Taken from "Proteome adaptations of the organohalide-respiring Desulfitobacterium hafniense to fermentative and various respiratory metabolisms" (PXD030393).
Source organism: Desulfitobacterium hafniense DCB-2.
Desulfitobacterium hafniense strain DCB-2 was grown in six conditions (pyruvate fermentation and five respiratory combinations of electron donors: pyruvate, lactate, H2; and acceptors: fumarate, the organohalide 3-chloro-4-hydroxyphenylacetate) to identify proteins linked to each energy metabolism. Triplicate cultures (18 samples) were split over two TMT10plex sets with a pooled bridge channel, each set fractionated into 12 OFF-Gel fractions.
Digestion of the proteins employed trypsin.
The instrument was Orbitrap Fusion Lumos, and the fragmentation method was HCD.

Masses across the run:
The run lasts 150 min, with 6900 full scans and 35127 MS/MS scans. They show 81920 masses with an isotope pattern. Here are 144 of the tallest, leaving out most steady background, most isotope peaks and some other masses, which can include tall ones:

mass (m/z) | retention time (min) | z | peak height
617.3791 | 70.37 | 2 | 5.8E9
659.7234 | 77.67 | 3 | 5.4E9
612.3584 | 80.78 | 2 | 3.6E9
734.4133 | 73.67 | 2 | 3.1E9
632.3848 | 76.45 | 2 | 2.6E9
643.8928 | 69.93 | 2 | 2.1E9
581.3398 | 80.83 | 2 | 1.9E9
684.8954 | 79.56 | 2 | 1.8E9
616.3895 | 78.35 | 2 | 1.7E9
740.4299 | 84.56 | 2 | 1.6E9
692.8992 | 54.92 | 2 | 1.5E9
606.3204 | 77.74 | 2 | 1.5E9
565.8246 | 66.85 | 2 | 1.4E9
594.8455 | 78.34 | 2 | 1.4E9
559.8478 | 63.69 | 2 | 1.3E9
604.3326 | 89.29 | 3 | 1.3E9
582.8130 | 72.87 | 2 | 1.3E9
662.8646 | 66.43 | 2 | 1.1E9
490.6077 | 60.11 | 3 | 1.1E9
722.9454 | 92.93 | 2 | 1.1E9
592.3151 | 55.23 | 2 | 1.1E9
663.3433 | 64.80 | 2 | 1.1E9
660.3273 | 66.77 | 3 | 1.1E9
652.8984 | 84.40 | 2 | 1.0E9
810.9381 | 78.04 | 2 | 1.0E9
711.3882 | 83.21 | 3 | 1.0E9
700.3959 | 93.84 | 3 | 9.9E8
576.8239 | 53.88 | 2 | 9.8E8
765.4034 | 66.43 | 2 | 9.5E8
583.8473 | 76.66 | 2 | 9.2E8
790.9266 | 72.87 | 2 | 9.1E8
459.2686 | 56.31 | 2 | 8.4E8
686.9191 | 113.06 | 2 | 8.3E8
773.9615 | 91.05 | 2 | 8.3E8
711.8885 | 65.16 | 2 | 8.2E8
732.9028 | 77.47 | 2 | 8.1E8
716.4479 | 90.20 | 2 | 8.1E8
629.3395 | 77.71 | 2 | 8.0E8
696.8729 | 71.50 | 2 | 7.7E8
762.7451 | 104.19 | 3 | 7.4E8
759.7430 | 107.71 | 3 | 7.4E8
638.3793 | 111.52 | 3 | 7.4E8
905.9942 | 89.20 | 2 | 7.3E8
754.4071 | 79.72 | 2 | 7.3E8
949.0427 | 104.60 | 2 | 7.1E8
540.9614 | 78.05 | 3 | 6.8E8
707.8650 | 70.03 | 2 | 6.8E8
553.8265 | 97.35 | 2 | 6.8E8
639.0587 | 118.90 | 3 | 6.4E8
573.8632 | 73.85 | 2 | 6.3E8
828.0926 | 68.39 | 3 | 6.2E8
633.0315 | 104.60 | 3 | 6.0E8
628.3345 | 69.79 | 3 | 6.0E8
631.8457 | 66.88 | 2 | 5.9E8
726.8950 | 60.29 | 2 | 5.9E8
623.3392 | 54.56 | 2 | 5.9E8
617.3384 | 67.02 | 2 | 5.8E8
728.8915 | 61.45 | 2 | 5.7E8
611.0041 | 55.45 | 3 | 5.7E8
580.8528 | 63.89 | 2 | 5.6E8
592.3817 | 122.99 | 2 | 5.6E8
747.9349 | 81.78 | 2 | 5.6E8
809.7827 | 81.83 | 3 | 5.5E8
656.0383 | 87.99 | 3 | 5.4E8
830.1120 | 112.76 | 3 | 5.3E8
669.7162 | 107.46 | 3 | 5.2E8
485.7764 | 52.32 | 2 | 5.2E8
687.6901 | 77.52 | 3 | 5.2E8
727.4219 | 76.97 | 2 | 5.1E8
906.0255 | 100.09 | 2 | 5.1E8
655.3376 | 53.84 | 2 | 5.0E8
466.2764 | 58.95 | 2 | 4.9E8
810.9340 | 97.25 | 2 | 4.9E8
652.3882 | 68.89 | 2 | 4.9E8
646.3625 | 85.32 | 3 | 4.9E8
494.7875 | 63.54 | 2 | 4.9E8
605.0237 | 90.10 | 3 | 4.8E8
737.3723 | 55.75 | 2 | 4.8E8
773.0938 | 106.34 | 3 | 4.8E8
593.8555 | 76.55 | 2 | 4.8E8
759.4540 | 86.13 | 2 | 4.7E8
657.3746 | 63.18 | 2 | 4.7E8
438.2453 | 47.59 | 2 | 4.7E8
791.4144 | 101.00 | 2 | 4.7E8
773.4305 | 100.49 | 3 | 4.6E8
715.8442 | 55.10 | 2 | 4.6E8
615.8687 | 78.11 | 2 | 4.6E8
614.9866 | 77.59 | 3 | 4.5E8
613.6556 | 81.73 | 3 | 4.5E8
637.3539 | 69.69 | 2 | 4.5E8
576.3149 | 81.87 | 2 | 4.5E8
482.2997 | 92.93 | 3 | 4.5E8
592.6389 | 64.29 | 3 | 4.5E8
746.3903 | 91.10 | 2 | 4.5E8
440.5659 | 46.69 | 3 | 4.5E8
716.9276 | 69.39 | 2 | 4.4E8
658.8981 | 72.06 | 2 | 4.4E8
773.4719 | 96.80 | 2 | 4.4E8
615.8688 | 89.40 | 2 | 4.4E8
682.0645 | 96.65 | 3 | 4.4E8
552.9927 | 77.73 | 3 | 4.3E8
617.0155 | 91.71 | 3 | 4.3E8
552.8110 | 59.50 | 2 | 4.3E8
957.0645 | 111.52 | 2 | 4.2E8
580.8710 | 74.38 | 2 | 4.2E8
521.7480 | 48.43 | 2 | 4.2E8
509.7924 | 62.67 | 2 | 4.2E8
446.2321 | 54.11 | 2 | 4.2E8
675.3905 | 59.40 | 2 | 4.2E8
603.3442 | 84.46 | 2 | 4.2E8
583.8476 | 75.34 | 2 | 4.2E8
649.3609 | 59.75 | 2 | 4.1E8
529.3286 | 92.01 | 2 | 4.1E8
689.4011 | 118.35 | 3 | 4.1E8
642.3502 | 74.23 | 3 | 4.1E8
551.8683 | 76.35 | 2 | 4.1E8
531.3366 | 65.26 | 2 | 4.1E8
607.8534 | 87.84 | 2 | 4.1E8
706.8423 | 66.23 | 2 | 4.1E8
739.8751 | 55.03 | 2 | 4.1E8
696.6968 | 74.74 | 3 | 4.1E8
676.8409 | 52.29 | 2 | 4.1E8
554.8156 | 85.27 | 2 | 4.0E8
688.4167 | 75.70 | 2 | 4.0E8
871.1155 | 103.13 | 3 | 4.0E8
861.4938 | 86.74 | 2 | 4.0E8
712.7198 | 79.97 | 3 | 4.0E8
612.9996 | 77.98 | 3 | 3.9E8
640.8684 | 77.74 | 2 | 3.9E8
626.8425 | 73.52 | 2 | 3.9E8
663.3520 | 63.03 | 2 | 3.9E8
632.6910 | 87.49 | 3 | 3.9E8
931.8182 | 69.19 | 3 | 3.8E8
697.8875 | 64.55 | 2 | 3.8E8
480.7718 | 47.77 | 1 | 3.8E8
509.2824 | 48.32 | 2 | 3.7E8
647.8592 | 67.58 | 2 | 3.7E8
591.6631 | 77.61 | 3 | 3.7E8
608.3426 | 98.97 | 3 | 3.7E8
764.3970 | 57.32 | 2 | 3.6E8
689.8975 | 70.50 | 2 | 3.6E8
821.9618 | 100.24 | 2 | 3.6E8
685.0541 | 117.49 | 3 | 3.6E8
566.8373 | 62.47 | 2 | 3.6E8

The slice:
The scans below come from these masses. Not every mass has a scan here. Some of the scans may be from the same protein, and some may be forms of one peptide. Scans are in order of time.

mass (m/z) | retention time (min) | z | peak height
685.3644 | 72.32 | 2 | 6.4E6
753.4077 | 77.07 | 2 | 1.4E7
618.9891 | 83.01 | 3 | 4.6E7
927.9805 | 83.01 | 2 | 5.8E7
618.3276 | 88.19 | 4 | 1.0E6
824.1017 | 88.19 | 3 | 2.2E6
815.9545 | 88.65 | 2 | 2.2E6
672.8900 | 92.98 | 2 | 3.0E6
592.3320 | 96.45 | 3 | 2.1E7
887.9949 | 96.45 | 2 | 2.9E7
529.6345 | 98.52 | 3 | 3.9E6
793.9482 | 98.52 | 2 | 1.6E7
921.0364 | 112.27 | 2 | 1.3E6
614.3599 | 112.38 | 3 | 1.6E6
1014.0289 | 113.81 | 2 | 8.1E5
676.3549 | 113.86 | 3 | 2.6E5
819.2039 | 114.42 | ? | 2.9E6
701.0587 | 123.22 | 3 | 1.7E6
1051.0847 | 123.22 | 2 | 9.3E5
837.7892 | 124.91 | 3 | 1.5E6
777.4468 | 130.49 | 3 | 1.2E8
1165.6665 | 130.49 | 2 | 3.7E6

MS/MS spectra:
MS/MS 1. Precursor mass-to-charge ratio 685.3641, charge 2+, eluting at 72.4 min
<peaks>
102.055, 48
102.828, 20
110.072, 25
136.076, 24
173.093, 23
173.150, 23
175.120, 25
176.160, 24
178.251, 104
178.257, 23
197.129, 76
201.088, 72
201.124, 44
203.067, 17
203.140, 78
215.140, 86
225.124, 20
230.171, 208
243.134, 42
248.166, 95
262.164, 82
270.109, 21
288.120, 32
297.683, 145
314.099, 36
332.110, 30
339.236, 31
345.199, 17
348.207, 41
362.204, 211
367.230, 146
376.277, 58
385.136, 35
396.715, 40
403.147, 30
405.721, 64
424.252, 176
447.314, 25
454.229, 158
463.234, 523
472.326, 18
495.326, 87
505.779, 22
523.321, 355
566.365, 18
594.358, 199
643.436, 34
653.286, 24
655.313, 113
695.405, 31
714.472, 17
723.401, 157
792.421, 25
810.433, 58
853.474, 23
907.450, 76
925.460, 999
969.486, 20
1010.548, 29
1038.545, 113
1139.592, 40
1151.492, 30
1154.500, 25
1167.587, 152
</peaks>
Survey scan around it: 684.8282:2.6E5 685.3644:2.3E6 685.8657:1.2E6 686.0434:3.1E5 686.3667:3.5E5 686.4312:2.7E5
Fragment ions: 203.140 y(2); 367.230 b(1); 424.252 b(2); 523.321 b(3); 594.358 b(4); 723.401 b(5); 362.204 b(5)(2+); 810.433 b(6); 405.721 b(6)(2+); 925.460 b(7); 463.234 b(7)(2+); 1038.545 b(8); 1167.587 b(9); 792.421 b(6)-H2O; 396.715 b(6)-H2O(2+); 907.450 b(7)-H2O; 454.229 b(7)-H2O(2+); 339.236 a(1); 495.326 a(3); 566.365 a(4); 695.405 a(5); 1010.548 a(8); 1139.592 a(9); 173.093 int. AE-CO; 201.088 int. AE; 203.067 int. SD; 215.140 int. IE-CO; 225.124 int. IE-H2O; 243.134 int. IE; 270.109 int. AES-H2O; 288.120 int. AES; 314.099 int. ESD-H2O; 332.110 int. ESD; 403.147 int. AESD; 102.055 immonium E; 110.072 immonium H; 230.171 cleaved tag
Match: [+229.1629]-HGVAESDIEIA, probability 99%

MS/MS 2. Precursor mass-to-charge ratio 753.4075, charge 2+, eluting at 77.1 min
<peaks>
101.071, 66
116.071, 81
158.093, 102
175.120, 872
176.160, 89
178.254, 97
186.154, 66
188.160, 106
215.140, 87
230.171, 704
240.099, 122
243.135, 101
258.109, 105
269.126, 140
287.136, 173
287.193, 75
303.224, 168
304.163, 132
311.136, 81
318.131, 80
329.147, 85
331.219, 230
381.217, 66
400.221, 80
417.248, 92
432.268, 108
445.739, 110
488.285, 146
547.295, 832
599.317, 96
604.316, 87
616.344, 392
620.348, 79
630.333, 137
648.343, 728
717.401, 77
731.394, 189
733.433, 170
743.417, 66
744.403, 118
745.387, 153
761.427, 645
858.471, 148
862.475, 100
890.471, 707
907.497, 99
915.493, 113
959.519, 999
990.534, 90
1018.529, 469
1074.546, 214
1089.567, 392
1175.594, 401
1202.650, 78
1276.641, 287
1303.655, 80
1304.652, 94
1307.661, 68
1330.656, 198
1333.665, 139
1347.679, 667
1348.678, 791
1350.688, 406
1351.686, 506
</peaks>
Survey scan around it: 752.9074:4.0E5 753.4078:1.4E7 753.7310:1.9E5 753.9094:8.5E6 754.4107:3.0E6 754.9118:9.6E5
Fragment ions: 175.120 y(1); 304.163 y(2); 417.248 y(3); 488.285 y(4); 616.344 y(5); 745.387 y(6); 858.471 y(7); 959.519 y(8); 1074.546 y(9); 1175.594 y(10); 331.219 b(1); 432.268 b(2); 547.295 b(3); 648.343 b(4); 761.427 b(5); 890.471 b(6); 1018.529 b(7); 1089.567 b(8); 1202.650 b(9); 158.093 y(1)-NH3; 287.136 y(2)-NH3; 400.221 y(3)-NH3; 599.317 y(5)-NH3; 630.333 b(4)-H2O; 743.417 b(5)-H2O; 303.224 a(1); 620.348 a(4); 733.433 a(5); 862.475 a(6); 990.534 a(7); 744.403 precursor-H2O(2+); 215.140 int. TI; 240.099 int. EQ-H2O; 243.135 int. IE; 258.109 int. EQ; 311.136 int. EQA-H2O; 318.131 int. TDT; 329.147 int. EQA; 101.071 immonium Q; 230.171 cleaved tag
Match: [+229.1629]-TTDTIEQAIER, probability 99%

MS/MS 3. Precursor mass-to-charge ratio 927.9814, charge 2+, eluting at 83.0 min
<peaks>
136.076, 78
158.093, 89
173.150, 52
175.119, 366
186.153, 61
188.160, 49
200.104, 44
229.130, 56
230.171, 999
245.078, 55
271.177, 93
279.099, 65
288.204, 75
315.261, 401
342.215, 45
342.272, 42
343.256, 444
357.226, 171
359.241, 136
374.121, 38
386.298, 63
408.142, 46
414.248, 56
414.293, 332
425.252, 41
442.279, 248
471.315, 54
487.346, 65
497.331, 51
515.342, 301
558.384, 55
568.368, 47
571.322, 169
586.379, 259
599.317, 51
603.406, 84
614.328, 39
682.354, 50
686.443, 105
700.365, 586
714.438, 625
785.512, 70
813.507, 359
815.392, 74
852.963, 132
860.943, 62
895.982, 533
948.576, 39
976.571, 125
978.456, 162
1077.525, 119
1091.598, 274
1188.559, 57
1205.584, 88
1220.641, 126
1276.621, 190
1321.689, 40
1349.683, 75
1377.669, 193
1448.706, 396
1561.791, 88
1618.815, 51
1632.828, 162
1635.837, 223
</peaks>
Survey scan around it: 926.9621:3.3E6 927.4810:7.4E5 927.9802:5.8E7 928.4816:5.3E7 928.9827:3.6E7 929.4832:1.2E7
Fragment ions: 175.119 y(1); 288.204 y(2); 359.241 y(3); 343.256 b(1); 414.293 b(2); 515.342 b(3); 586.379 b(4); 714.438 b(5); 813.507 b(6); 976.571 b(7); 1091.598 b(8); 1220.641 b(9); 1349.683 b(10); 158.093 y(1)-NH3; 271.177 y(2)-NH3; 342.215 y(3)-NH3; 442.279 y(4)-CH4SO; 571.322 y(5)-CH4SO; 700.365 y(6)-CH4SO; 815.392 y(7)-CH4SO; 978.456 y(8)-CH4SO; 1077.525 y(9)-CH4SO; 1205.584 y(10)-CH4SO; 1276.621 y(11)-CH4SO; 1377.669 y(12)-CH4SO; 1448.706 y(13)-CH4SO; 497.331 b(3)-H2O; 568.368 b(4)-H2O; 315.261 a(1); 386.298 a(2); 487.346 a(3); 558.384 a(4); 686.443 a(5); 785.512 a(6); 948.576 a(7); 1321.689 a(10); 895.982 precursor-CH4SO(2+); 200.104 int. AQ; 245.078 int. DE; 279.099 int. YD; 374.121 int. DEE; 408.142 int. YDE; 136.076 immonium Y; 230.171 cleaved tag
Match: [+229.1629]-IATAQVYDEEM[+15.9949]ALR, probability 99%

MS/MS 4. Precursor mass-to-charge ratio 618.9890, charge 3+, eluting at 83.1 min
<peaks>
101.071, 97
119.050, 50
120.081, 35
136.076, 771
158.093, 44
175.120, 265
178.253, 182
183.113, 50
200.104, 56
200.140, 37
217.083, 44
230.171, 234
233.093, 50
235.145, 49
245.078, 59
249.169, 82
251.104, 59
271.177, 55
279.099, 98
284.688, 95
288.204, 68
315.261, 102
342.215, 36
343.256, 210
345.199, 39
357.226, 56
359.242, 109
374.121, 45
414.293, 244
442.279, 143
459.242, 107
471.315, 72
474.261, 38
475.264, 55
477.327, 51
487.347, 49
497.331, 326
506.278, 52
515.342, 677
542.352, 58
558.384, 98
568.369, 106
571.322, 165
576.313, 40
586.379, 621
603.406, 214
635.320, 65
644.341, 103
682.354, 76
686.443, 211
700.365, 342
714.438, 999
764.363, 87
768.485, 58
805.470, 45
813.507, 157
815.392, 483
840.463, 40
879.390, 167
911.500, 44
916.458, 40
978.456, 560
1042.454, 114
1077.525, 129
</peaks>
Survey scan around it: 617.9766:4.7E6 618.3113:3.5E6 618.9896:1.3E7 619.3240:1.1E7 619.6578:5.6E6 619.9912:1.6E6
Same neutral mass as scan 3, at another charge and at about the same time. Shared peaks include scan 3's b(2), b(3), b(4), b(5), b(6), y(1), y(2) and y(3).
Fragment ions: 175.120 y(1); 288.204 y(2); 359.242 y(3); 506.278 y(4); 635.320 y(5); 764.363 y(6); 879.390 y(7); 1042.454 y(8); 343.256 b(1); 414.293 b(2); 515.342 b(3); 586.379 b(4); 714.438 b(5); 813.507 b(6); 158.093 y(1)-NH3; 271.177 y(2)-NH3; 342.215 y(3)-NH3; 442.279 y(4)-CH4SO; 571.322 y(5)-CH4SO; 700.365 y(6)-CH4SO; 815.392 y(7)-CH4SO; 978.456 y(8)-CH4SO; 1077.525 y(9)-CH4SO; 497.331 b(3)-H2O; 568.369 b(4)-H2O; 315.261 a(1); 487.347 a(3); 558.384 a(4); 686.443 a(5); 200.104 int. AQ; 217.083 int. DE-CO; 245.078 int. DE; 251.104 int. YD-CO; 279.099 int. YD; 374.121 int. DEE; 101.071 immonium Q; 136.076 immonium Y; 230.171 cleaved tag
Match: [+229.1629]-IATAQVYDEEM[+15.9949]ALR, probability 99%

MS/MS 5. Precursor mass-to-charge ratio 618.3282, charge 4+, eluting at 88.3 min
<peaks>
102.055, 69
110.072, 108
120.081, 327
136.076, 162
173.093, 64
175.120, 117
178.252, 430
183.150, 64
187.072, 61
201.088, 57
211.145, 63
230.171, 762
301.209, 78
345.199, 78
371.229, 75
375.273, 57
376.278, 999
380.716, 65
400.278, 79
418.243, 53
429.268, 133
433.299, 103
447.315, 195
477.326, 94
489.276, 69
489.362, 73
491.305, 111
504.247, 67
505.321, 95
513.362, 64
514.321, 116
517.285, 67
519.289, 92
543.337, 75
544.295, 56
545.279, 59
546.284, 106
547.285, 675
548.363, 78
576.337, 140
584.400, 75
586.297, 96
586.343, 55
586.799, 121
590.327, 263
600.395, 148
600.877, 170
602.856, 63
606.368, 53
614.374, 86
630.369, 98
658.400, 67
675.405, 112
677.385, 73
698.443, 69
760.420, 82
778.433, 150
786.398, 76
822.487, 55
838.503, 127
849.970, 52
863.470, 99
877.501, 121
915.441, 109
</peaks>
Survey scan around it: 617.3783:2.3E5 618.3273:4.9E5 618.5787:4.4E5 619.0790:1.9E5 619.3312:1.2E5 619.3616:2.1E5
Fragment ions: 376.278 y(1); 491.305 y(2); 371.229 y(4)(2+); 838.503 y(5); 301.209 b(1); 429.268 b(2); 576.337 b(3); 675.405 b(4); 110.072 immonium H; 120.081 immonium F; 230.171 cleaved tag
Match: [+229.1629]-AQFVADSGADPLAC[+57.0215]PHLDK[+229.1629], probability 90%

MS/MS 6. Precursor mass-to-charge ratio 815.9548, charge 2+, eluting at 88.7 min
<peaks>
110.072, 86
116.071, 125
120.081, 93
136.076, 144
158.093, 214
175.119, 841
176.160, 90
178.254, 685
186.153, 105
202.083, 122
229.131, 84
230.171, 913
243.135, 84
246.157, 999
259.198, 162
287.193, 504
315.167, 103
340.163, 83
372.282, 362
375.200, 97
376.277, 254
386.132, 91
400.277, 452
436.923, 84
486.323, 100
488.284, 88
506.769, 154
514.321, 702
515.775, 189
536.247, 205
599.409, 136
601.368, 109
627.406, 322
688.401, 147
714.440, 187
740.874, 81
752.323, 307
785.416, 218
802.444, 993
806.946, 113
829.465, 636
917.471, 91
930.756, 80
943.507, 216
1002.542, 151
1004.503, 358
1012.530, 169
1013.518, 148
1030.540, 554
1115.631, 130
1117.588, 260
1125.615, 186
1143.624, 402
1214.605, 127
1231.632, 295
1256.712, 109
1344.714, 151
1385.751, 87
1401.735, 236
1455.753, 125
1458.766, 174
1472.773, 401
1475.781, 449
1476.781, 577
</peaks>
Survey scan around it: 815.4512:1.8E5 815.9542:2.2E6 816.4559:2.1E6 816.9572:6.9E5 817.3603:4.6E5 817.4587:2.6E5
Fragment ions: 175.119 y(1); 246.157 y(2); 375.200 y(3); 488.284 y(4); 601.368 y(5); 688.401 y(6); 802.444 y(7); 917.471 y(8); 1004.503 y(9); 1117.588 y(10); 1231.632 y(11); 1344.714 y(12); 287.193 b(1); 400.277 b(2); 514.321 b(3); 627.406 b(4); 714.440 b(5); 829.465 b(6); 943.507 b(7); 1030.540 b(8); 1143.624 b(9); 1256.712 b(10); 1385.751 b(11); 158.093 y(1)-NH3; 229.131 y(2)-NH3; 785.416 y(7)-NH3; 1214.605 y(11)-NH3; 1012.530 b(8)-H2O; 1013.518 b(8)-NH3; 1125.615 b(9)-H2O; 259.198 a(1); 372.282 a(2); 486.323 a(3); 599.409 a(4); 1002.542 a(8); 1115.631 a(9); 806.946 precursor-H2O(2+); 202.083 int. NS; 243.135 int. IE; 315.167 int. NLS; 230.171 cleaved tag
Match: [+229.1629]-GINLSDNSLIEAR, probability 99%

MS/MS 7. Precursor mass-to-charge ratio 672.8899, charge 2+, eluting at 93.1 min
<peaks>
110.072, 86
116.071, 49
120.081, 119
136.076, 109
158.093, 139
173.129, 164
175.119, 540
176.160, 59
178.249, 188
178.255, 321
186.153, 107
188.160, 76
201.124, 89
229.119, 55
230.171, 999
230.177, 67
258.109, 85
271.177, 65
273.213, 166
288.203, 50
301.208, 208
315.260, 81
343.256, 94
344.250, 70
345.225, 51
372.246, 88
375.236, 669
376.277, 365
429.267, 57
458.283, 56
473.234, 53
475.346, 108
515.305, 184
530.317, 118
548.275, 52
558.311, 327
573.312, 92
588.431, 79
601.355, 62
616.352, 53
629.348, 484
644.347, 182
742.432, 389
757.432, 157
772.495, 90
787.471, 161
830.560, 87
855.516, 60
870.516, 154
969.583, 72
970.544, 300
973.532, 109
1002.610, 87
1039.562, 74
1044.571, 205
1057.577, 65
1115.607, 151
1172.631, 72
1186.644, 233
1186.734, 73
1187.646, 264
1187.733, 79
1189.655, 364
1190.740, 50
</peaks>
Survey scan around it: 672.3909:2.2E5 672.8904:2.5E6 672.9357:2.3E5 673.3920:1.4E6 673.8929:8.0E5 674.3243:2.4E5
Fragment ions: 175.119 y(1); 288.203 y(2); 375.236 y(3); 787.471 y(7); 973.532 y(9); 1044.571 y(10); 301.208 b(1); 372.246 b(2); 429.267 b(3); 558.311 b(4); 629.348 b(5); 742.432 b(6); 855.516 b(7); 970.544 b(8); 1057.577 b(9); 158.093 y(1)-NH3; 271.177 y(2)-NH3; 473.234 y(4)-NH3; 1039.562 b(9)-H2O; 273.213 a(1); 344.250 a(2); 530.317 a(4); 601.355 a(5); 173.129 int. SL-CO; 201.124 int. SL; 229.119 int. LD; 258.109 int. AGQ[+0.9840]; 230.171 cleaved tag
Match: [+229.1629]-AAGQ[+0.9840]ALLDSLR, probability 99%

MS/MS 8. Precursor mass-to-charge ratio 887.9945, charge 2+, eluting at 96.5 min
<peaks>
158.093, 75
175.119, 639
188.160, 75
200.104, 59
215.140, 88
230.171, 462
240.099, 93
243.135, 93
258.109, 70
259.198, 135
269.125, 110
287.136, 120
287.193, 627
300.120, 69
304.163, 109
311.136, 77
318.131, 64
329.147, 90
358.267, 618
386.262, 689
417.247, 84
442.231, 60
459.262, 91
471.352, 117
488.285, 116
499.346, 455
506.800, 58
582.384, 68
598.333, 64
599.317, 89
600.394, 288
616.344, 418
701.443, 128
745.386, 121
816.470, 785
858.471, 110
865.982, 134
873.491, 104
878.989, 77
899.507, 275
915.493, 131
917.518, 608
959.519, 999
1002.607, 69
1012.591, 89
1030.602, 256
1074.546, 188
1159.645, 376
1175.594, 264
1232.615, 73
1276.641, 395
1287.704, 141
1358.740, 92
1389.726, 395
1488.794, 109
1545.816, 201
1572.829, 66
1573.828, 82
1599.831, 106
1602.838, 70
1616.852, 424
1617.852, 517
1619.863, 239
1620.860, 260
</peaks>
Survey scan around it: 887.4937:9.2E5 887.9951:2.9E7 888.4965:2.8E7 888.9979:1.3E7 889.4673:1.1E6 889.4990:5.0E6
Compared with scan 2, this peptide measures about 269.17 Da heavier. The peaks in common include scan 2's y(3), y(4), y(5), y(6), y(7), y(8), y(9) and y(10). Moved by the same mass: scan 2's b(1) to 600.394 (b(4) here), b(2) to 701.443 (b(5) here), b(3) to 816.470 (b(6) here), b(4) to 917.518 (b(7) here), b(5) to 1030.602 (b(8) here).
Fragment ions: 175.119 y(1); 304.163 y(2); 417.247 y(3); 488.285 y(4); 616.344 y(5); 745.386 y(6); 858.471 y(7); 959.519 y(8); 1074.546 y(9); 1175.594 y(10); 1276.641 y(11); 1389.726 y(12); 1488.794 y(13); 287.193 b(1); 386.262 b(2); 499.346 b(3); 600.394 b(4); 701.443 b(5); 816.470 b(6); 917.518 b(7); 1030.602 b(8); 1159.645 b(9); 1287.704 b(10); 1358.740 b(11); 158.093 y(1)-NH3; 287.136 y(2)-NH3; 598.333 y(5)-H2O; 599.317 y(5)-NH3; 582.384 b(4)-H2O; 899.507 b(7)-H2O; 1012.591 b(8)-H2O; 259.198 a(1); 358.267 a(2); 471.352 a(3); 1002.607 a(8); 878.989 precursor-H2O(2+); 200.104 int. QA; 215.140 int. LT; 240.099 int. EQ-H2O; 243.135 int. IE; 258.109 int. EQ; 300.120 int. TTD-H2O; 311.136 int. EQA-H2O; 318.131 int. TTD; 329.147 int. EQA; 442.231 int. IEQA; 230.171 cleaved tag
Match: [+229.1629]-GVLTTDTIEQAIER, probability 99%

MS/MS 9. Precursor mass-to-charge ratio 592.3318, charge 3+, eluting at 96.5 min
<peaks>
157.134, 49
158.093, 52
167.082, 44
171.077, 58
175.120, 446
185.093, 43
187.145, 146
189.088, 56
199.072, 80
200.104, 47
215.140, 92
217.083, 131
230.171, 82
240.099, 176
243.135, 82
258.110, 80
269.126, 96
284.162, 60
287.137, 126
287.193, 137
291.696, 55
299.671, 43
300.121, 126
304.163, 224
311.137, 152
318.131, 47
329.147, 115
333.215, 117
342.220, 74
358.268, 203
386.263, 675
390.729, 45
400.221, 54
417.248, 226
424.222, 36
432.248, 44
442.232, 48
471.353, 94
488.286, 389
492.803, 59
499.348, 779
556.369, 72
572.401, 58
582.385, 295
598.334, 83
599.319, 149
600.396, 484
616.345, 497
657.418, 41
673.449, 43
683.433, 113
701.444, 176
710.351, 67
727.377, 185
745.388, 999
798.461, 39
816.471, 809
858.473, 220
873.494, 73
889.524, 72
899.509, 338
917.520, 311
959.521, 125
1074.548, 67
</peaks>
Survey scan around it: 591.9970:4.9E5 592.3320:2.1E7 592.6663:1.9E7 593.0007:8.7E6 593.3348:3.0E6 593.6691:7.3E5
The same neutral mass as scan 8, at another charge and at about the same time. Recurring here: scan 8's y(2), y(3), y(4), y(5), y(6), y(7), y(8) and y(9).
Fragment ions: 175.120 y(1); 304.163 y(2); 417.248 y(3); 488.286 y(4); 616.345 y(5); 745.388 y(6); 858.473 y(7); 959.521 y(8); 1074.548 y(9); 287.193 b(1); 386.263 b(2); 499.348 b(3); 600.396 b(4); 701.444 b(5); 816.471 b(6); 917.520 b(7); 158.093 y(1)-NH3; 287.137 y(2)-NH3; 400.221 y(3)-NH3; 598.334 y(5)-H2O; 599.319 y(5)-NH3; 299.671 y(5)-H2O(2+); 727.377 y(6)-H2O; 582.385 b(4)-H2O; 683.433 b(5)-H2O; 798.461 b(6)-H2O; 899.509 b(7)-H2O; 358.268 a(2); 471.353 a(3); 572.401 a(4); 673.449 a(5); 889.524 a(7); 187.145 int. LT-CO; 189.088 int. TD-CO; 199.072 int. TD-H2O; 200.104 int. QA; 215.140 int. LT; 217.083 int. TD; 240.099 int. EQ-H2O; 243.135 int. IE; 258.110 int. EQ; 300.121 int. TTD-H2O; 311.137 int. EQA-H2O; 318.131 int. TTD; 329.147 int. EQA; 442.232 int. IEQA; 230.171 cleaved tag
Match: [+229.1629]-GVLTTDTIEQAIER, probability 99%

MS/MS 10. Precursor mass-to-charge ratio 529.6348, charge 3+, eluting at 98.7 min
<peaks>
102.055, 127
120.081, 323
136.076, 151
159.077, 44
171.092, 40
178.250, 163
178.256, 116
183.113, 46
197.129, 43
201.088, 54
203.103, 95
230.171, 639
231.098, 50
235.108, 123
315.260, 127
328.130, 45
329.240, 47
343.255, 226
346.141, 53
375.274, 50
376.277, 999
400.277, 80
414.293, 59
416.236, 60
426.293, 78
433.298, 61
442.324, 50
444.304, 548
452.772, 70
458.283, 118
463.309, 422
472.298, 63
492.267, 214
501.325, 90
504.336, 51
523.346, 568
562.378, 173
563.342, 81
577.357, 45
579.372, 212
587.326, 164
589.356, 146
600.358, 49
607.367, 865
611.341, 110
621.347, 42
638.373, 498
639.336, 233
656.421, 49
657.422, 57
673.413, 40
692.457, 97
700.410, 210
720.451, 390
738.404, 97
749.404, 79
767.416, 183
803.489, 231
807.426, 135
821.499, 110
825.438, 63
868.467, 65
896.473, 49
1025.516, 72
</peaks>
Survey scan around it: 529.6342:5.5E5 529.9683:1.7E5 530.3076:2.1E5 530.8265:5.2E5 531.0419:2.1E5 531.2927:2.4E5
Fragment ions: 376.277 y(1); 463.309 y(2); 562.378 y(3); 492.267 b(2); 639.336 b(3); 738.404 b(4); 825.438 b(5); 896.473 b(6); 1025.516 b(7); 673.413 y(4)-H2O; 807.426 b(5)-H2O; 611.341 a(3); 102.055 immonium E; 120.081 immonium F; 230.171 cleaved tag
Match: [+229.1629]-FDFVSAEVSK[+229.1629], probability 99%

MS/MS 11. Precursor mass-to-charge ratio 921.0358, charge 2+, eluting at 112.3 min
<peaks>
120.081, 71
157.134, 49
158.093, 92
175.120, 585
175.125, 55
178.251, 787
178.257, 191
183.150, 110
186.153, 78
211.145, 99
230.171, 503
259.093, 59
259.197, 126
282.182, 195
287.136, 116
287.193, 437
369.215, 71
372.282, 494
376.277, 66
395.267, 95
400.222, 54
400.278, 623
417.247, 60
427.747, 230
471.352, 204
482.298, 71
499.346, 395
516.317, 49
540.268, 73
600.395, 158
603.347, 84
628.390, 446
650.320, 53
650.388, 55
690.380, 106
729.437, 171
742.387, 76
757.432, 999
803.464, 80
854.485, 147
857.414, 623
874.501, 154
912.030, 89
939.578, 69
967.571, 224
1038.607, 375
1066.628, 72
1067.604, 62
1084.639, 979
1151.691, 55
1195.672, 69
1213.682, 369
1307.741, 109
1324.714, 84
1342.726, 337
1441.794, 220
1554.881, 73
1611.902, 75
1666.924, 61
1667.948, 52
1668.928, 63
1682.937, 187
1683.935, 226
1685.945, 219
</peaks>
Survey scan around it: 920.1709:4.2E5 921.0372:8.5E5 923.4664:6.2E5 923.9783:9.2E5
Fragment ions: 175.120 y(1); 417.247 y(3); 516.317 y(4); 603.347 y(5); 690.380 y(6); 803.464 y(7); 874.501 y(8); 1084.639 y(10); 1213.682 y(11); 1342.726 y(12); 1441.794 y(13); 1554.881 y(14); 287.193 b(1); 400.278 b(2); 499.346 b(3); 628.390 b(4); 757.432 b(5); 854.485 b(6); 967.571 b(7); 1038.607 b(8); 1151.691 b(9); 158.093 y(1)-NH3; 287.136 y(2)-NH3; 400.222 y(3)-NH3; 1066.628 y(10)-H2O; 1067.604 y(10)-NH3; 1195.672 y(11)-H2O; 1324.714 y(12)-H2O; 1307.741 b(11)-H2O; 259.197 a(1); 372.282 a(2); 471.352 a(3); 600.395 a(4); 729.437 a(5); 939.578 a(7); 912.030 precursor-H2O(2+); 183.150 int. PL-CO; 211.145 int. PL; 259.093 int. EE; 282.182 int. PLA; 395.267 int. PLAL; 482.298 int. PLALS; 230.171 cleaved tag
Match: [+229.1629]-GLVEEPLALSSVLER, probability 99%

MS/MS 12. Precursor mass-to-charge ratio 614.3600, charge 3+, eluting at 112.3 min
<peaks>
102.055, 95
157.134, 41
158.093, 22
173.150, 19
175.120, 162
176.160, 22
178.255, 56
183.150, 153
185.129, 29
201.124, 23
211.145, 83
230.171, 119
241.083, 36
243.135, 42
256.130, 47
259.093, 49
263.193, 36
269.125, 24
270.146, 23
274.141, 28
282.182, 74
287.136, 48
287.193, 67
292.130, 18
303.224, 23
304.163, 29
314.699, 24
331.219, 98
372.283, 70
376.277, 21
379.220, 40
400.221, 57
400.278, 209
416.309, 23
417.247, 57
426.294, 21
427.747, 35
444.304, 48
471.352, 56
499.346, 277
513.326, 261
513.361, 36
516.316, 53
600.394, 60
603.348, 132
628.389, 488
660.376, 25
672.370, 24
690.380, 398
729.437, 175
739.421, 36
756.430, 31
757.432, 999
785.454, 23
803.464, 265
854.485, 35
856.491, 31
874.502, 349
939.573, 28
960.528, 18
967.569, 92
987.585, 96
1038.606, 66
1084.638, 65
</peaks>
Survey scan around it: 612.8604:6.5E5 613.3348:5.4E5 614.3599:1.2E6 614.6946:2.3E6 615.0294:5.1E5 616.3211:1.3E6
The same neutral mass as scan 11, in a different charge state and at about the same time. Recurring here: that scan's y(1), y(3), y(4), y(5), y(6), y(7), y(8) and y(10).
Fragment ions: 175.120 y(1); 304.163 y(2); 417.247 y(3); 516.316 y(4); 603.348 y(5); 690.380 y(6); 803.464 y(7); 874.502 y(8); 987.585 y(9); 1084.638 y(10); 287.193 b(1); 400.278 b(2); 499.346 b(3); 628.389 b(4); 757.432 b(5); 854.485 b(6); 967.569 b(7); 1038.606 b(8); 158.093 y(1)-NH3; 287.136 y(2)-NH3; 400.221 y(3)-NH3; 672.370 y(6)-H2O; 785.454 y(7)-H2O; 856.491 y(8)-H2O; 739.421 b(5)-H2O; 372.283 a(2); 471.352 a(3); 600.394 a(4); 729.437 a(5); 939.573 a(7); 157.134 int. LA-CO; 183.150 int. PL-CO; 185.129 int. LA; 201.124 int. LS; 211.145 int. PL; 241.083 int. EE-H2O; 243.135 int. LE; 256.130 int. SSV-H2O; 259.093 int. EE; 274.141 int. SSV; 282.182 int. PLA; 102.055 immonium E; 230.171 cleaved tag
Match: [+229.1629]-GLVEEPLALSSVLER, probability 99%

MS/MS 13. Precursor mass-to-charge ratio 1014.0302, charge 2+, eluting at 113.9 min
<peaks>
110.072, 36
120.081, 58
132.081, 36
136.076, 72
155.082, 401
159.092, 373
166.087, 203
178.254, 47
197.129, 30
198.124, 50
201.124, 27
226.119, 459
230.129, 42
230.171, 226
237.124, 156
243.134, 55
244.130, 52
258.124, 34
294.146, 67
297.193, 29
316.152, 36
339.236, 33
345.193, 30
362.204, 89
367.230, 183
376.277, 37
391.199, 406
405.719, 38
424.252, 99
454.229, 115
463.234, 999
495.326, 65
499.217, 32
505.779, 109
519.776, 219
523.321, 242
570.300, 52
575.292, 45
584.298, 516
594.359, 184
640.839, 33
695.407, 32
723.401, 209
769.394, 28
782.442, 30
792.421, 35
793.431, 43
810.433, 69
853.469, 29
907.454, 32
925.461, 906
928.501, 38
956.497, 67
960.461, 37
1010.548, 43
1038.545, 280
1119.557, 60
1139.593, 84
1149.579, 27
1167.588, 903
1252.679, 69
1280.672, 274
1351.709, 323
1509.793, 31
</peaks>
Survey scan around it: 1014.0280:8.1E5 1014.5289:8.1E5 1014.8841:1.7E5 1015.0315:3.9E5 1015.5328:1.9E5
Against scan 1, the neutral mass is about 657.33 Da heavier. Shared peaks include that scan's b(2), b(3), b(4), b(5), b(6), b(7), b(8) and b(9).
Fragment ions: 166.087 y(1); 237.124 y(2); 294.146 y(3); 391.199 y(4); 367.230 b(1); 424.252 b(2); 523.321 b(3); 594.359 b(4); 723.401 b(5); 810.433 b(6); 925.461 b(7); 1038.545 b(8); 519.776 b(8)(2+); 1167.588 b(9); 584.298 b(9)(2+); 1280.672 b(10); 640.839 b(10)(2+); 1351.709 b(11); 769.394 b(12)(2+); 792.421 b(6)-H2O; 907.454 b(7)-H2O; 1149.579 b(9)-H2O; 575.292 b(9)-H2O(2+); 339.236 a(1); 495.326 a(3); 695.407 a(5); 782.442 a(6); 1010.548 a(8); 1139.593 a(9); 1252.679 a(10); 155.082 int. PG; 197.129 int. VP; 226.119 int. PGA; 230.129 int. AW-CO; 243.134 int. IE; 258.124 int. AW; 316.152 int. SDI; 110.072 immonium H; 120.081 immonium F; 159.092 immonium W; 230.171 cleaved tag
Match: [+229.1629]-HGVAESDIEIAWVPGAF, probability 99%

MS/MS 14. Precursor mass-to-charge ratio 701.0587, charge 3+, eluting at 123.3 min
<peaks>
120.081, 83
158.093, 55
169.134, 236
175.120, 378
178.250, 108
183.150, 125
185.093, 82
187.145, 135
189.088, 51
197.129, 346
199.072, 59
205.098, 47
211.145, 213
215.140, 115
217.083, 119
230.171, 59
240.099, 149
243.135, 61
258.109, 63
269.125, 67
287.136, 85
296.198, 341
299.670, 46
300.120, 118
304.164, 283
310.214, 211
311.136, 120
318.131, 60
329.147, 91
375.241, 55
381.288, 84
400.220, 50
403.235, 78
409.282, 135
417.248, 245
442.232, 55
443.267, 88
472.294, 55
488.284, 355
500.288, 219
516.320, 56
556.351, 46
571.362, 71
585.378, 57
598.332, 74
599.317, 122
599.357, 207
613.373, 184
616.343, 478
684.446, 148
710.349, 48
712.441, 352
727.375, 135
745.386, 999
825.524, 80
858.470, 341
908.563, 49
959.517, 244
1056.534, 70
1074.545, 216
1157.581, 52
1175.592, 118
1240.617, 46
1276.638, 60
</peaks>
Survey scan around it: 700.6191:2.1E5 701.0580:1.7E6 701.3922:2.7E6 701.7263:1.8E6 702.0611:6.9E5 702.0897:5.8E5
Compared with scan 8, this peptide measures about 326.18 Da heavier. The peaks in common include that scan's y(4), y(5), y(6), y(7), y(8), y(9), y(10) and y(11). Shifted by that mass: scan 8's b(1) to 613.373 (b(6) here), b(2) to 712.441 (b(7) here), b(3) to 825.524 (b(8) here).
Fragment ions: 175.120 y(1); 304.164 y(2); 417.248 y(3); 488.284 y(4); 616.343 y(5); 745.386 y(6); 858.470 y(7); 959.517 y(8); 1074.545 y(9); 1175.592 y(10); 1276.638 y(11); 211.145 b(2); 310.214 b(3); 409.282 b(4); 556.351 b(5); 613.373 b(6); 712.441 b(7); 825.524 b(8); 158.093 y(1)-NH3; 287.136 y(2)-NH3; 400.220 y(3)-NH3; 598.332 y(5)-H2O; 599.317 y(5)-NH3; 299.670 y(5)-H2O(2+); 727.375 y(6)-H2O; 1056.534 y(9)-H2O; 1157.581 y(10)-H2O; 908.563 b(9)-H2O; 183.150 a(2); 381.288 a(4); 585.378 a(6); 684.446 a(7); 169.134 int. PV-CO; 187.145 int. LT-CO; 189.088 int. TD-CO; 197.129 int. PV; 199.072 int. TD-H2O; 205.098 int. FG; 215.140 int. LT; 217.083 int. TD; 240.099 int. EQ-H2O; 243.135 int. IE; 258.109 int. EQ; 296.198 int. PVV; 300.120 int. TTD-H2O; 311.136 int. EQA-H2O; 318.131 int. TTD; 329.147 int. EQA; 403.235 int. VVFG; 442.232 int. IEQA; 443.267 int. PVVF; 500.288 int. PVVFG; 599.357 int. PVVFGV; 120.081 immonium F
Match: LPVVFGVLTTDTIEQAIER, probability 99%

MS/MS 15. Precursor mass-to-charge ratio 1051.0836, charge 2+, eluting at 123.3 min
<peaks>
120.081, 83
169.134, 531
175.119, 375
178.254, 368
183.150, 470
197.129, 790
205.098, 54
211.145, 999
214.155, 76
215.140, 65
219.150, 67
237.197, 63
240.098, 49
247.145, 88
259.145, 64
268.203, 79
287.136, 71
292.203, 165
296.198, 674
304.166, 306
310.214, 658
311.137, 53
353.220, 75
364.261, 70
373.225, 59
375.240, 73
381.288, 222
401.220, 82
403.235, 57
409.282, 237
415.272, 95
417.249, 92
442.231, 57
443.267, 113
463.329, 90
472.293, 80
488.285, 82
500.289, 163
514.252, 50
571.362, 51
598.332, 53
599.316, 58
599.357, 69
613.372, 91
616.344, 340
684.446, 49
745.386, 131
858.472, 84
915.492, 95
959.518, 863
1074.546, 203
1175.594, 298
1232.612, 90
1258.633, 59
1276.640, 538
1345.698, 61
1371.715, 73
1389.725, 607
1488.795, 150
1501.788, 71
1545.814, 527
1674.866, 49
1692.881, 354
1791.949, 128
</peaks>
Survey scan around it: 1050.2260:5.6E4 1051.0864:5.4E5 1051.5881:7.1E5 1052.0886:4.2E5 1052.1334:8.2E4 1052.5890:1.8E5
The same neutral mass as scan 14, at another charge and at about the same time. Recurring here: that scan's y(4), y(5), y(6), y(7), y(8), y(9), y(10) and y(11).
Fragment ions: 175.119 y(1); 304.166 y(2); 417.249 y(3); 488.285 y(4); 616.344 y(5); 745.386 y(6); 858.472 y(7); 959.518 y(8); 1074.546 y(9); 1175.594 y(10); 1276.640 y(11); 1389.725 y(12); 1488.795 y(13); 1545.814 y(14); 1692.881 y(15); 1791.949 y(16); 211.145 b(2); 310.214 b(3); 409.282 b(4); 613.372 b(6); 287.136 y(2)-NH3; 598.332 y(5)-H2O; 599.316 y(5)-NH3; 1258.633 y(11)-H2O; 1371.715 y(12)-H2O; 1674.866 y(15)-H2O; 292.203 b(3)-H2O; 183.150 a(2); 381.288 a(4); 169.134 int. PV-CO; 197.129 int. PV; 205.098 int. FG; 215.140 int. LT; 219.150 int. VF-CO; 247.145 int. VF; 296.198 int. PVV; 403.235 int. VVFG; 442.231 int. IEQA; 443.267 int. PVVF; 500.289 int. PVVFG; 599.357 int. PVVFGV; 120.081 immonium F
Match: LPVVFGVLTTDTIEQAIER, probability 99%

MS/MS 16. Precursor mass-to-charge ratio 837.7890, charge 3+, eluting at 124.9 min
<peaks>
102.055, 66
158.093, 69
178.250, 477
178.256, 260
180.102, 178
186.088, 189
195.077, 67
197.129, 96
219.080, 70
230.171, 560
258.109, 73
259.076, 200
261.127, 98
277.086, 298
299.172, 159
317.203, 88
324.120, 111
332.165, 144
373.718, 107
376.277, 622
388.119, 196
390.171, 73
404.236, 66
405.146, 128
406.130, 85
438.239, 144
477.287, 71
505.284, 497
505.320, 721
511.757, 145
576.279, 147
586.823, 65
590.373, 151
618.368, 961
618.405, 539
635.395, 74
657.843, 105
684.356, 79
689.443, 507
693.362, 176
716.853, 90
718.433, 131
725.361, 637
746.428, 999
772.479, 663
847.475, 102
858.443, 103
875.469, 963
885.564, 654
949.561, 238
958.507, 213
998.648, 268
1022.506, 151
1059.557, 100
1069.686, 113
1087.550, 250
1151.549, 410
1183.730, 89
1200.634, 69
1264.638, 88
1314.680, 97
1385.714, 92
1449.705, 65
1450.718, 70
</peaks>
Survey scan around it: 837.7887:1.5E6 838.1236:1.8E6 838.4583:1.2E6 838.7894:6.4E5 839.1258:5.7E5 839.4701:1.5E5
Fragment ions: 376.277 y(1); 505.320 y(2); 618.405 y(3); 689.443 y(4); 949.561 y(6); 317.203 b(1); 404.236 b(2); 505.284 b(3); 618.368 b(4); 746.428 b(5); 875.469 b(6); 1022.506 b(7); 1151.549 b(8); 1264.638 b(9); 1449.705 b(11); 772.479 y(5)-CH4SO; 885.564 y(6)-CH4SO; 998.648 y(7)-CH4SO; 1069.686 y(8)-CH4SO; 1183.730 y(9)-CH4SO; 858.443 b(6)-NH3; 958.507 b(7)-CH4SO; 1087.550 b(8)-CH4SO; 1200.634 b(9)-CH4SO; 1314.680 b(10)-CH4SO; 1385.714 b(11)-CH4SO; 477.287 a(3); 590.373 a(4); 718.433 a(5); 847.475 a(6); 158.093 int. NA-CO; 186.088 int. NA; 219.080 int. M[+15.9949]A; 258.109 int. QE; 259.076 int. EM[+15.9949]-H2O; 261.127 int. IM[+15.9949]; 277.086 int. EM[+15.9949]; 299.172 int. LNA; 332.165 int. IM[+15.9949]A; 388.119 int. EM[+15.9949]E-H2O; 390.171 int. M[+15.9949]EL; 405.146 int. QEM[+15.9949]; 406.130 int. EM[+15.9949]E; 102.055 immonium E; 230.171 cleaved tag; 1450.718 b(11) iso1
Match: [+229.1629]-SSTLQEM[+15.9949]ELNAIIM[+15.9949]ALEK[+229.1629], probability 99%

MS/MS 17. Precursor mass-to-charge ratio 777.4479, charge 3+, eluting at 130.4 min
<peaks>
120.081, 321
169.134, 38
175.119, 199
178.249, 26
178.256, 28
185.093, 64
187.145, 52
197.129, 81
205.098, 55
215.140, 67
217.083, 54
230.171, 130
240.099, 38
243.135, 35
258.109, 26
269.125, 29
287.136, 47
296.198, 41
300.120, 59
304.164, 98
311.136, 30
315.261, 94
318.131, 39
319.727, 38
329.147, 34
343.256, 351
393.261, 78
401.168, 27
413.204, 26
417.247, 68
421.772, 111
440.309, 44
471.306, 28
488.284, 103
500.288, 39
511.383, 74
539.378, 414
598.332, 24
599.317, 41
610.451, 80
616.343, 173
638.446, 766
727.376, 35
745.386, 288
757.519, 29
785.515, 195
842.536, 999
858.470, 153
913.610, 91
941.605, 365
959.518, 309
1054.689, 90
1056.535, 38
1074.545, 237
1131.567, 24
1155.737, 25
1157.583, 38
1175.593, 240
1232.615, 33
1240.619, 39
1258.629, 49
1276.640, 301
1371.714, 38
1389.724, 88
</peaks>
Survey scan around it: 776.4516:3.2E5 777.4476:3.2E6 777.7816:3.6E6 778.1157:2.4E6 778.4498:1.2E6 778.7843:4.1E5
Relative to scan 14, the neutral mass is about 229.17 Da heavier. The peaks in common include that scan's y(4), y(5), y(6), y(7), y(8), y(9), y(10) and y(11). Moved by the same mass: that scan's b(2) to 440.309, b(3) to 539.378, b(4) to 638.446, b(5) to 785.515, b(6) to 842.536.
Fragment ions: 175.119 y(1); 304.164 y(2); 417.247 y(3); 488.284 y(4); 616.343 y(5); 745.386 y(6); 858.470 y(7); 959.518 y(8); 1074.545 y(9); 1175.593 y(10); 1276.640 y(11); 1389.724 y(12); 343.256 b(1); 440.309 b(2); 539.378 b(3); 638.446 b(4); 785.515 b(5); 842.536 b(6); 941.605 b(7); 1054.689 b(8); 1155.737 b(9); 287.136 y(2)-NH3; 598.332 y(5)-H2O; 599.317 y(5)-NH3; 727.376 y(6)-H2O; 1056.535 y(9)-H2O; 1157.583 y(10)-H2O; 1258.629 y(11)-H2O; 1371.714 y(12)-H2O; 315.261 a(1); 511.383 a(3); 610.451 a(4); 757.519 a(5); 913.610 a(7); 169.134 int. PV-CO; 187.145 int. LT-CO; 197.129 int. PV; 205.098 int. FG; 215.140 int. LT; 217.083 int. TD; 240.099 int. EQ-H2O; 243.135 int. IE; 258.109 int. EQ; 296.198 int. PVV; 300.120 int. TTD-H2O; 311.136 int. EQA-H2O; 318.131 int. TTD; 329.147 int. EQA; 500.288 int. PVVFG; 120.081 immonium F; 230.171 cleaved tag
Match: [+229.1629]-LPVVFGVLTTDTIEQAIER, probability 99%

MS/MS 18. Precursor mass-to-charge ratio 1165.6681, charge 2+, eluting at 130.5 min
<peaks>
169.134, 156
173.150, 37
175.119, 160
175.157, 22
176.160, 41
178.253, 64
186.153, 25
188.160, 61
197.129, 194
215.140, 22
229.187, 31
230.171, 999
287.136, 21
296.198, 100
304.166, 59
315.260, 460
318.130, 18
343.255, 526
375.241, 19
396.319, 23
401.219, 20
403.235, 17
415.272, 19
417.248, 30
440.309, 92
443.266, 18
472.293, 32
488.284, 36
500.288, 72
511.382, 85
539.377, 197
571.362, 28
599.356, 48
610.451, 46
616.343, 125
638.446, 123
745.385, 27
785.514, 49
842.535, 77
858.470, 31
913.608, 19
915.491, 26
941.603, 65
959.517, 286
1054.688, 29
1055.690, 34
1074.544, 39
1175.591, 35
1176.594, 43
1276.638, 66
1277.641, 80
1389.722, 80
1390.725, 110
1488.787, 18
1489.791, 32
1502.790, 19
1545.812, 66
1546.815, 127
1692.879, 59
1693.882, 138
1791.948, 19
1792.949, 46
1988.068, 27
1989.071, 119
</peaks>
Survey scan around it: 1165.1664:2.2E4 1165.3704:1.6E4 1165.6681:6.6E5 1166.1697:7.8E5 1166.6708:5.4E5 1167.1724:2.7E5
Same neutral mass as scan 17, at another charge and at about the same time. Shared peaks include scan 17's y(5), y(6), y(7), y(8), y(9), y(10), y(11) and y(12).
Fragment ions: 175.119 y(1); 304.166 y(2); 417.248 y(3); 488.284 y(4); 616.343 y(5); 745.385 y(6); 858.470 y(7); 959.517 y(8); 1074.544 y(9); 1175.591 y(10); 1276.638 y(11); 1389.722 y(12); 1488.787 y(13); 1545.812 y(14); 1692.879 y(15); 1791.948 y(16); 1988.068 y(18); 343.255 b(1); 440.309 b(2); 539.377 b(3); 638.446 b(4); 785.514 b(5); 842.535 b(6); 941.603 b(7); 1054.688 b(8); 287.136 y(2)-NH3; 315.260 a(1); 511.382 a(3); 610.451 a(4); 913.608 a(7); 169.134 int. PV-CO; 197.129 int. PV; 215.140 int. LT; 296.198 int. PVV; 318.130 int. TTD; 403.235 int. VVFG; 443.266 int. PVVF; 500.288 int. PVVFG; 599.356 int. PVVFGV; 230.171 cleaved tag; 1055.690 b(8) iso1; 1176.594 y(10) iso1; 1277.641 y(11) iso1; 1390.725 y(12) iso1; 1489.791 y(13) iso1
Match: [+229.1629]-LPVVFGVLTTDTIEQAIER, probability 99%

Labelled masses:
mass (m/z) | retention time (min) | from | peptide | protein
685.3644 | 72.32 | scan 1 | [+229.1629]-HGVAESDIEIA | ribH
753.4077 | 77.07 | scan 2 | [+229.1629]-TTDTIEQAIER | ribH
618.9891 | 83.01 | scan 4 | [+229.1629]-IATAQVYDEEM[+15.9949]ALR | Adenosylcobinamide kinase (B8G2F4)
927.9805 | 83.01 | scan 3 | [+229.1629]-IATAQVYDEEM[+15.9949]ALR | Adenosylcobinamide kinase (B8G2F4)
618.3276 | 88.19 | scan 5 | [+229.1629]-AQFVADSGADPLAC[+57.0215]PHLDK[+229.1629] | Sigma54 specific transcriptional regulator, Fis family (B8FQQ1)
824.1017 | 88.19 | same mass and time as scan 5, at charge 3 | [+229.1629]-AQFVADSGADPLAC[+57.0215]PHLDK[+229.1629] | Sigma54 specific transcriptional regulator, Fis family (B8FQQ1)
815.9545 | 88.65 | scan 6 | [+229.1629]-GINLSDNSLIEAR | Sigma54 specific transcriptional regulator, Fis family (B8FQQ1)
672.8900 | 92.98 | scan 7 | [+229.1629]-AAGQ[+0.9840]ALLDSLR | Adenosylcobinamide kinase (B8G2F4)
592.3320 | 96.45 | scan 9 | [+229.1629]-GVLTTDTIEQAIER | ribH
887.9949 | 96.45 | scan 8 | [+229.1629]-GVLTTDTIEQAIER | ribH
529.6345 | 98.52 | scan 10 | [+229.1629]-FDFVSAEVSK[+229.1629] | ribH
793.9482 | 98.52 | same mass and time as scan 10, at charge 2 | [+229.1629]-FDFVSAEVSK[+229.1629] | ribH
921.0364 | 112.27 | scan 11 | [+229.1629]-GLVEEPLALSSVLER | Adenosylcobinamide kinase (B8G2F4)
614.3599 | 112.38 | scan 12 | [+229.1629]-GLVEEPLALSSVLER | Adenosylcobinamide kinase (B8G2F4)
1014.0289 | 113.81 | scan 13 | [+229.1629]-HGVAESDIEIAWVPGAF | ribH
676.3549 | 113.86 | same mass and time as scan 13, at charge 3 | [+229.1629]-HGVAESDIEIAWVPGAF | ribH
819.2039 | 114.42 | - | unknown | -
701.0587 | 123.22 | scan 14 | LPVVFGVLTTDTIEQAIER | ribH
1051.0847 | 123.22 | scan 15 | LPVVFGVLTTDTIEQAIER | ribH
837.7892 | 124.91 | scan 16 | [+229.1629]-SSTLQEM[+15.9949]ELNAIIM[+15.9949]ALEK[+229.1629] | Sigma54 specific transcriptional regulator, Fis family (B8FQQ1)
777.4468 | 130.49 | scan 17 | [+229.1629]-LPVVFGVLTTDTIEQAIER | ribH
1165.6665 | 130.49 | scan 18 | [+229.1629]-LPVVFGVLTTDTIEQAIER | ribH

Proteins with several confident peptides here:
- Scans 1, 2, 8, 9, 10, 13, 14, 15, 17 and 18: 6 peptides of 6,7-dimethyl-8-ribityllumazine synthase (ribH, B8FXB6). These scans cover residues 41-57, 89-98 and 109-127 of its 154 residues.
- Scans 3, 4, 7, 11 and 12: 3 peptides of Adenosylcobinamide kinase (Dhaf_3286, B8G2F4). These scans cover residues 33-46, 59-73 and 190-200 of its 204 residues.
- Scans 5, 6 and 16: 3 peptides of Sigma54 specific transcriptional regulator, Fis family (Dhaf_1900, B8FQQ1). These scans cover residues 34-52, 627-639 and 672-689 of its 717 residues.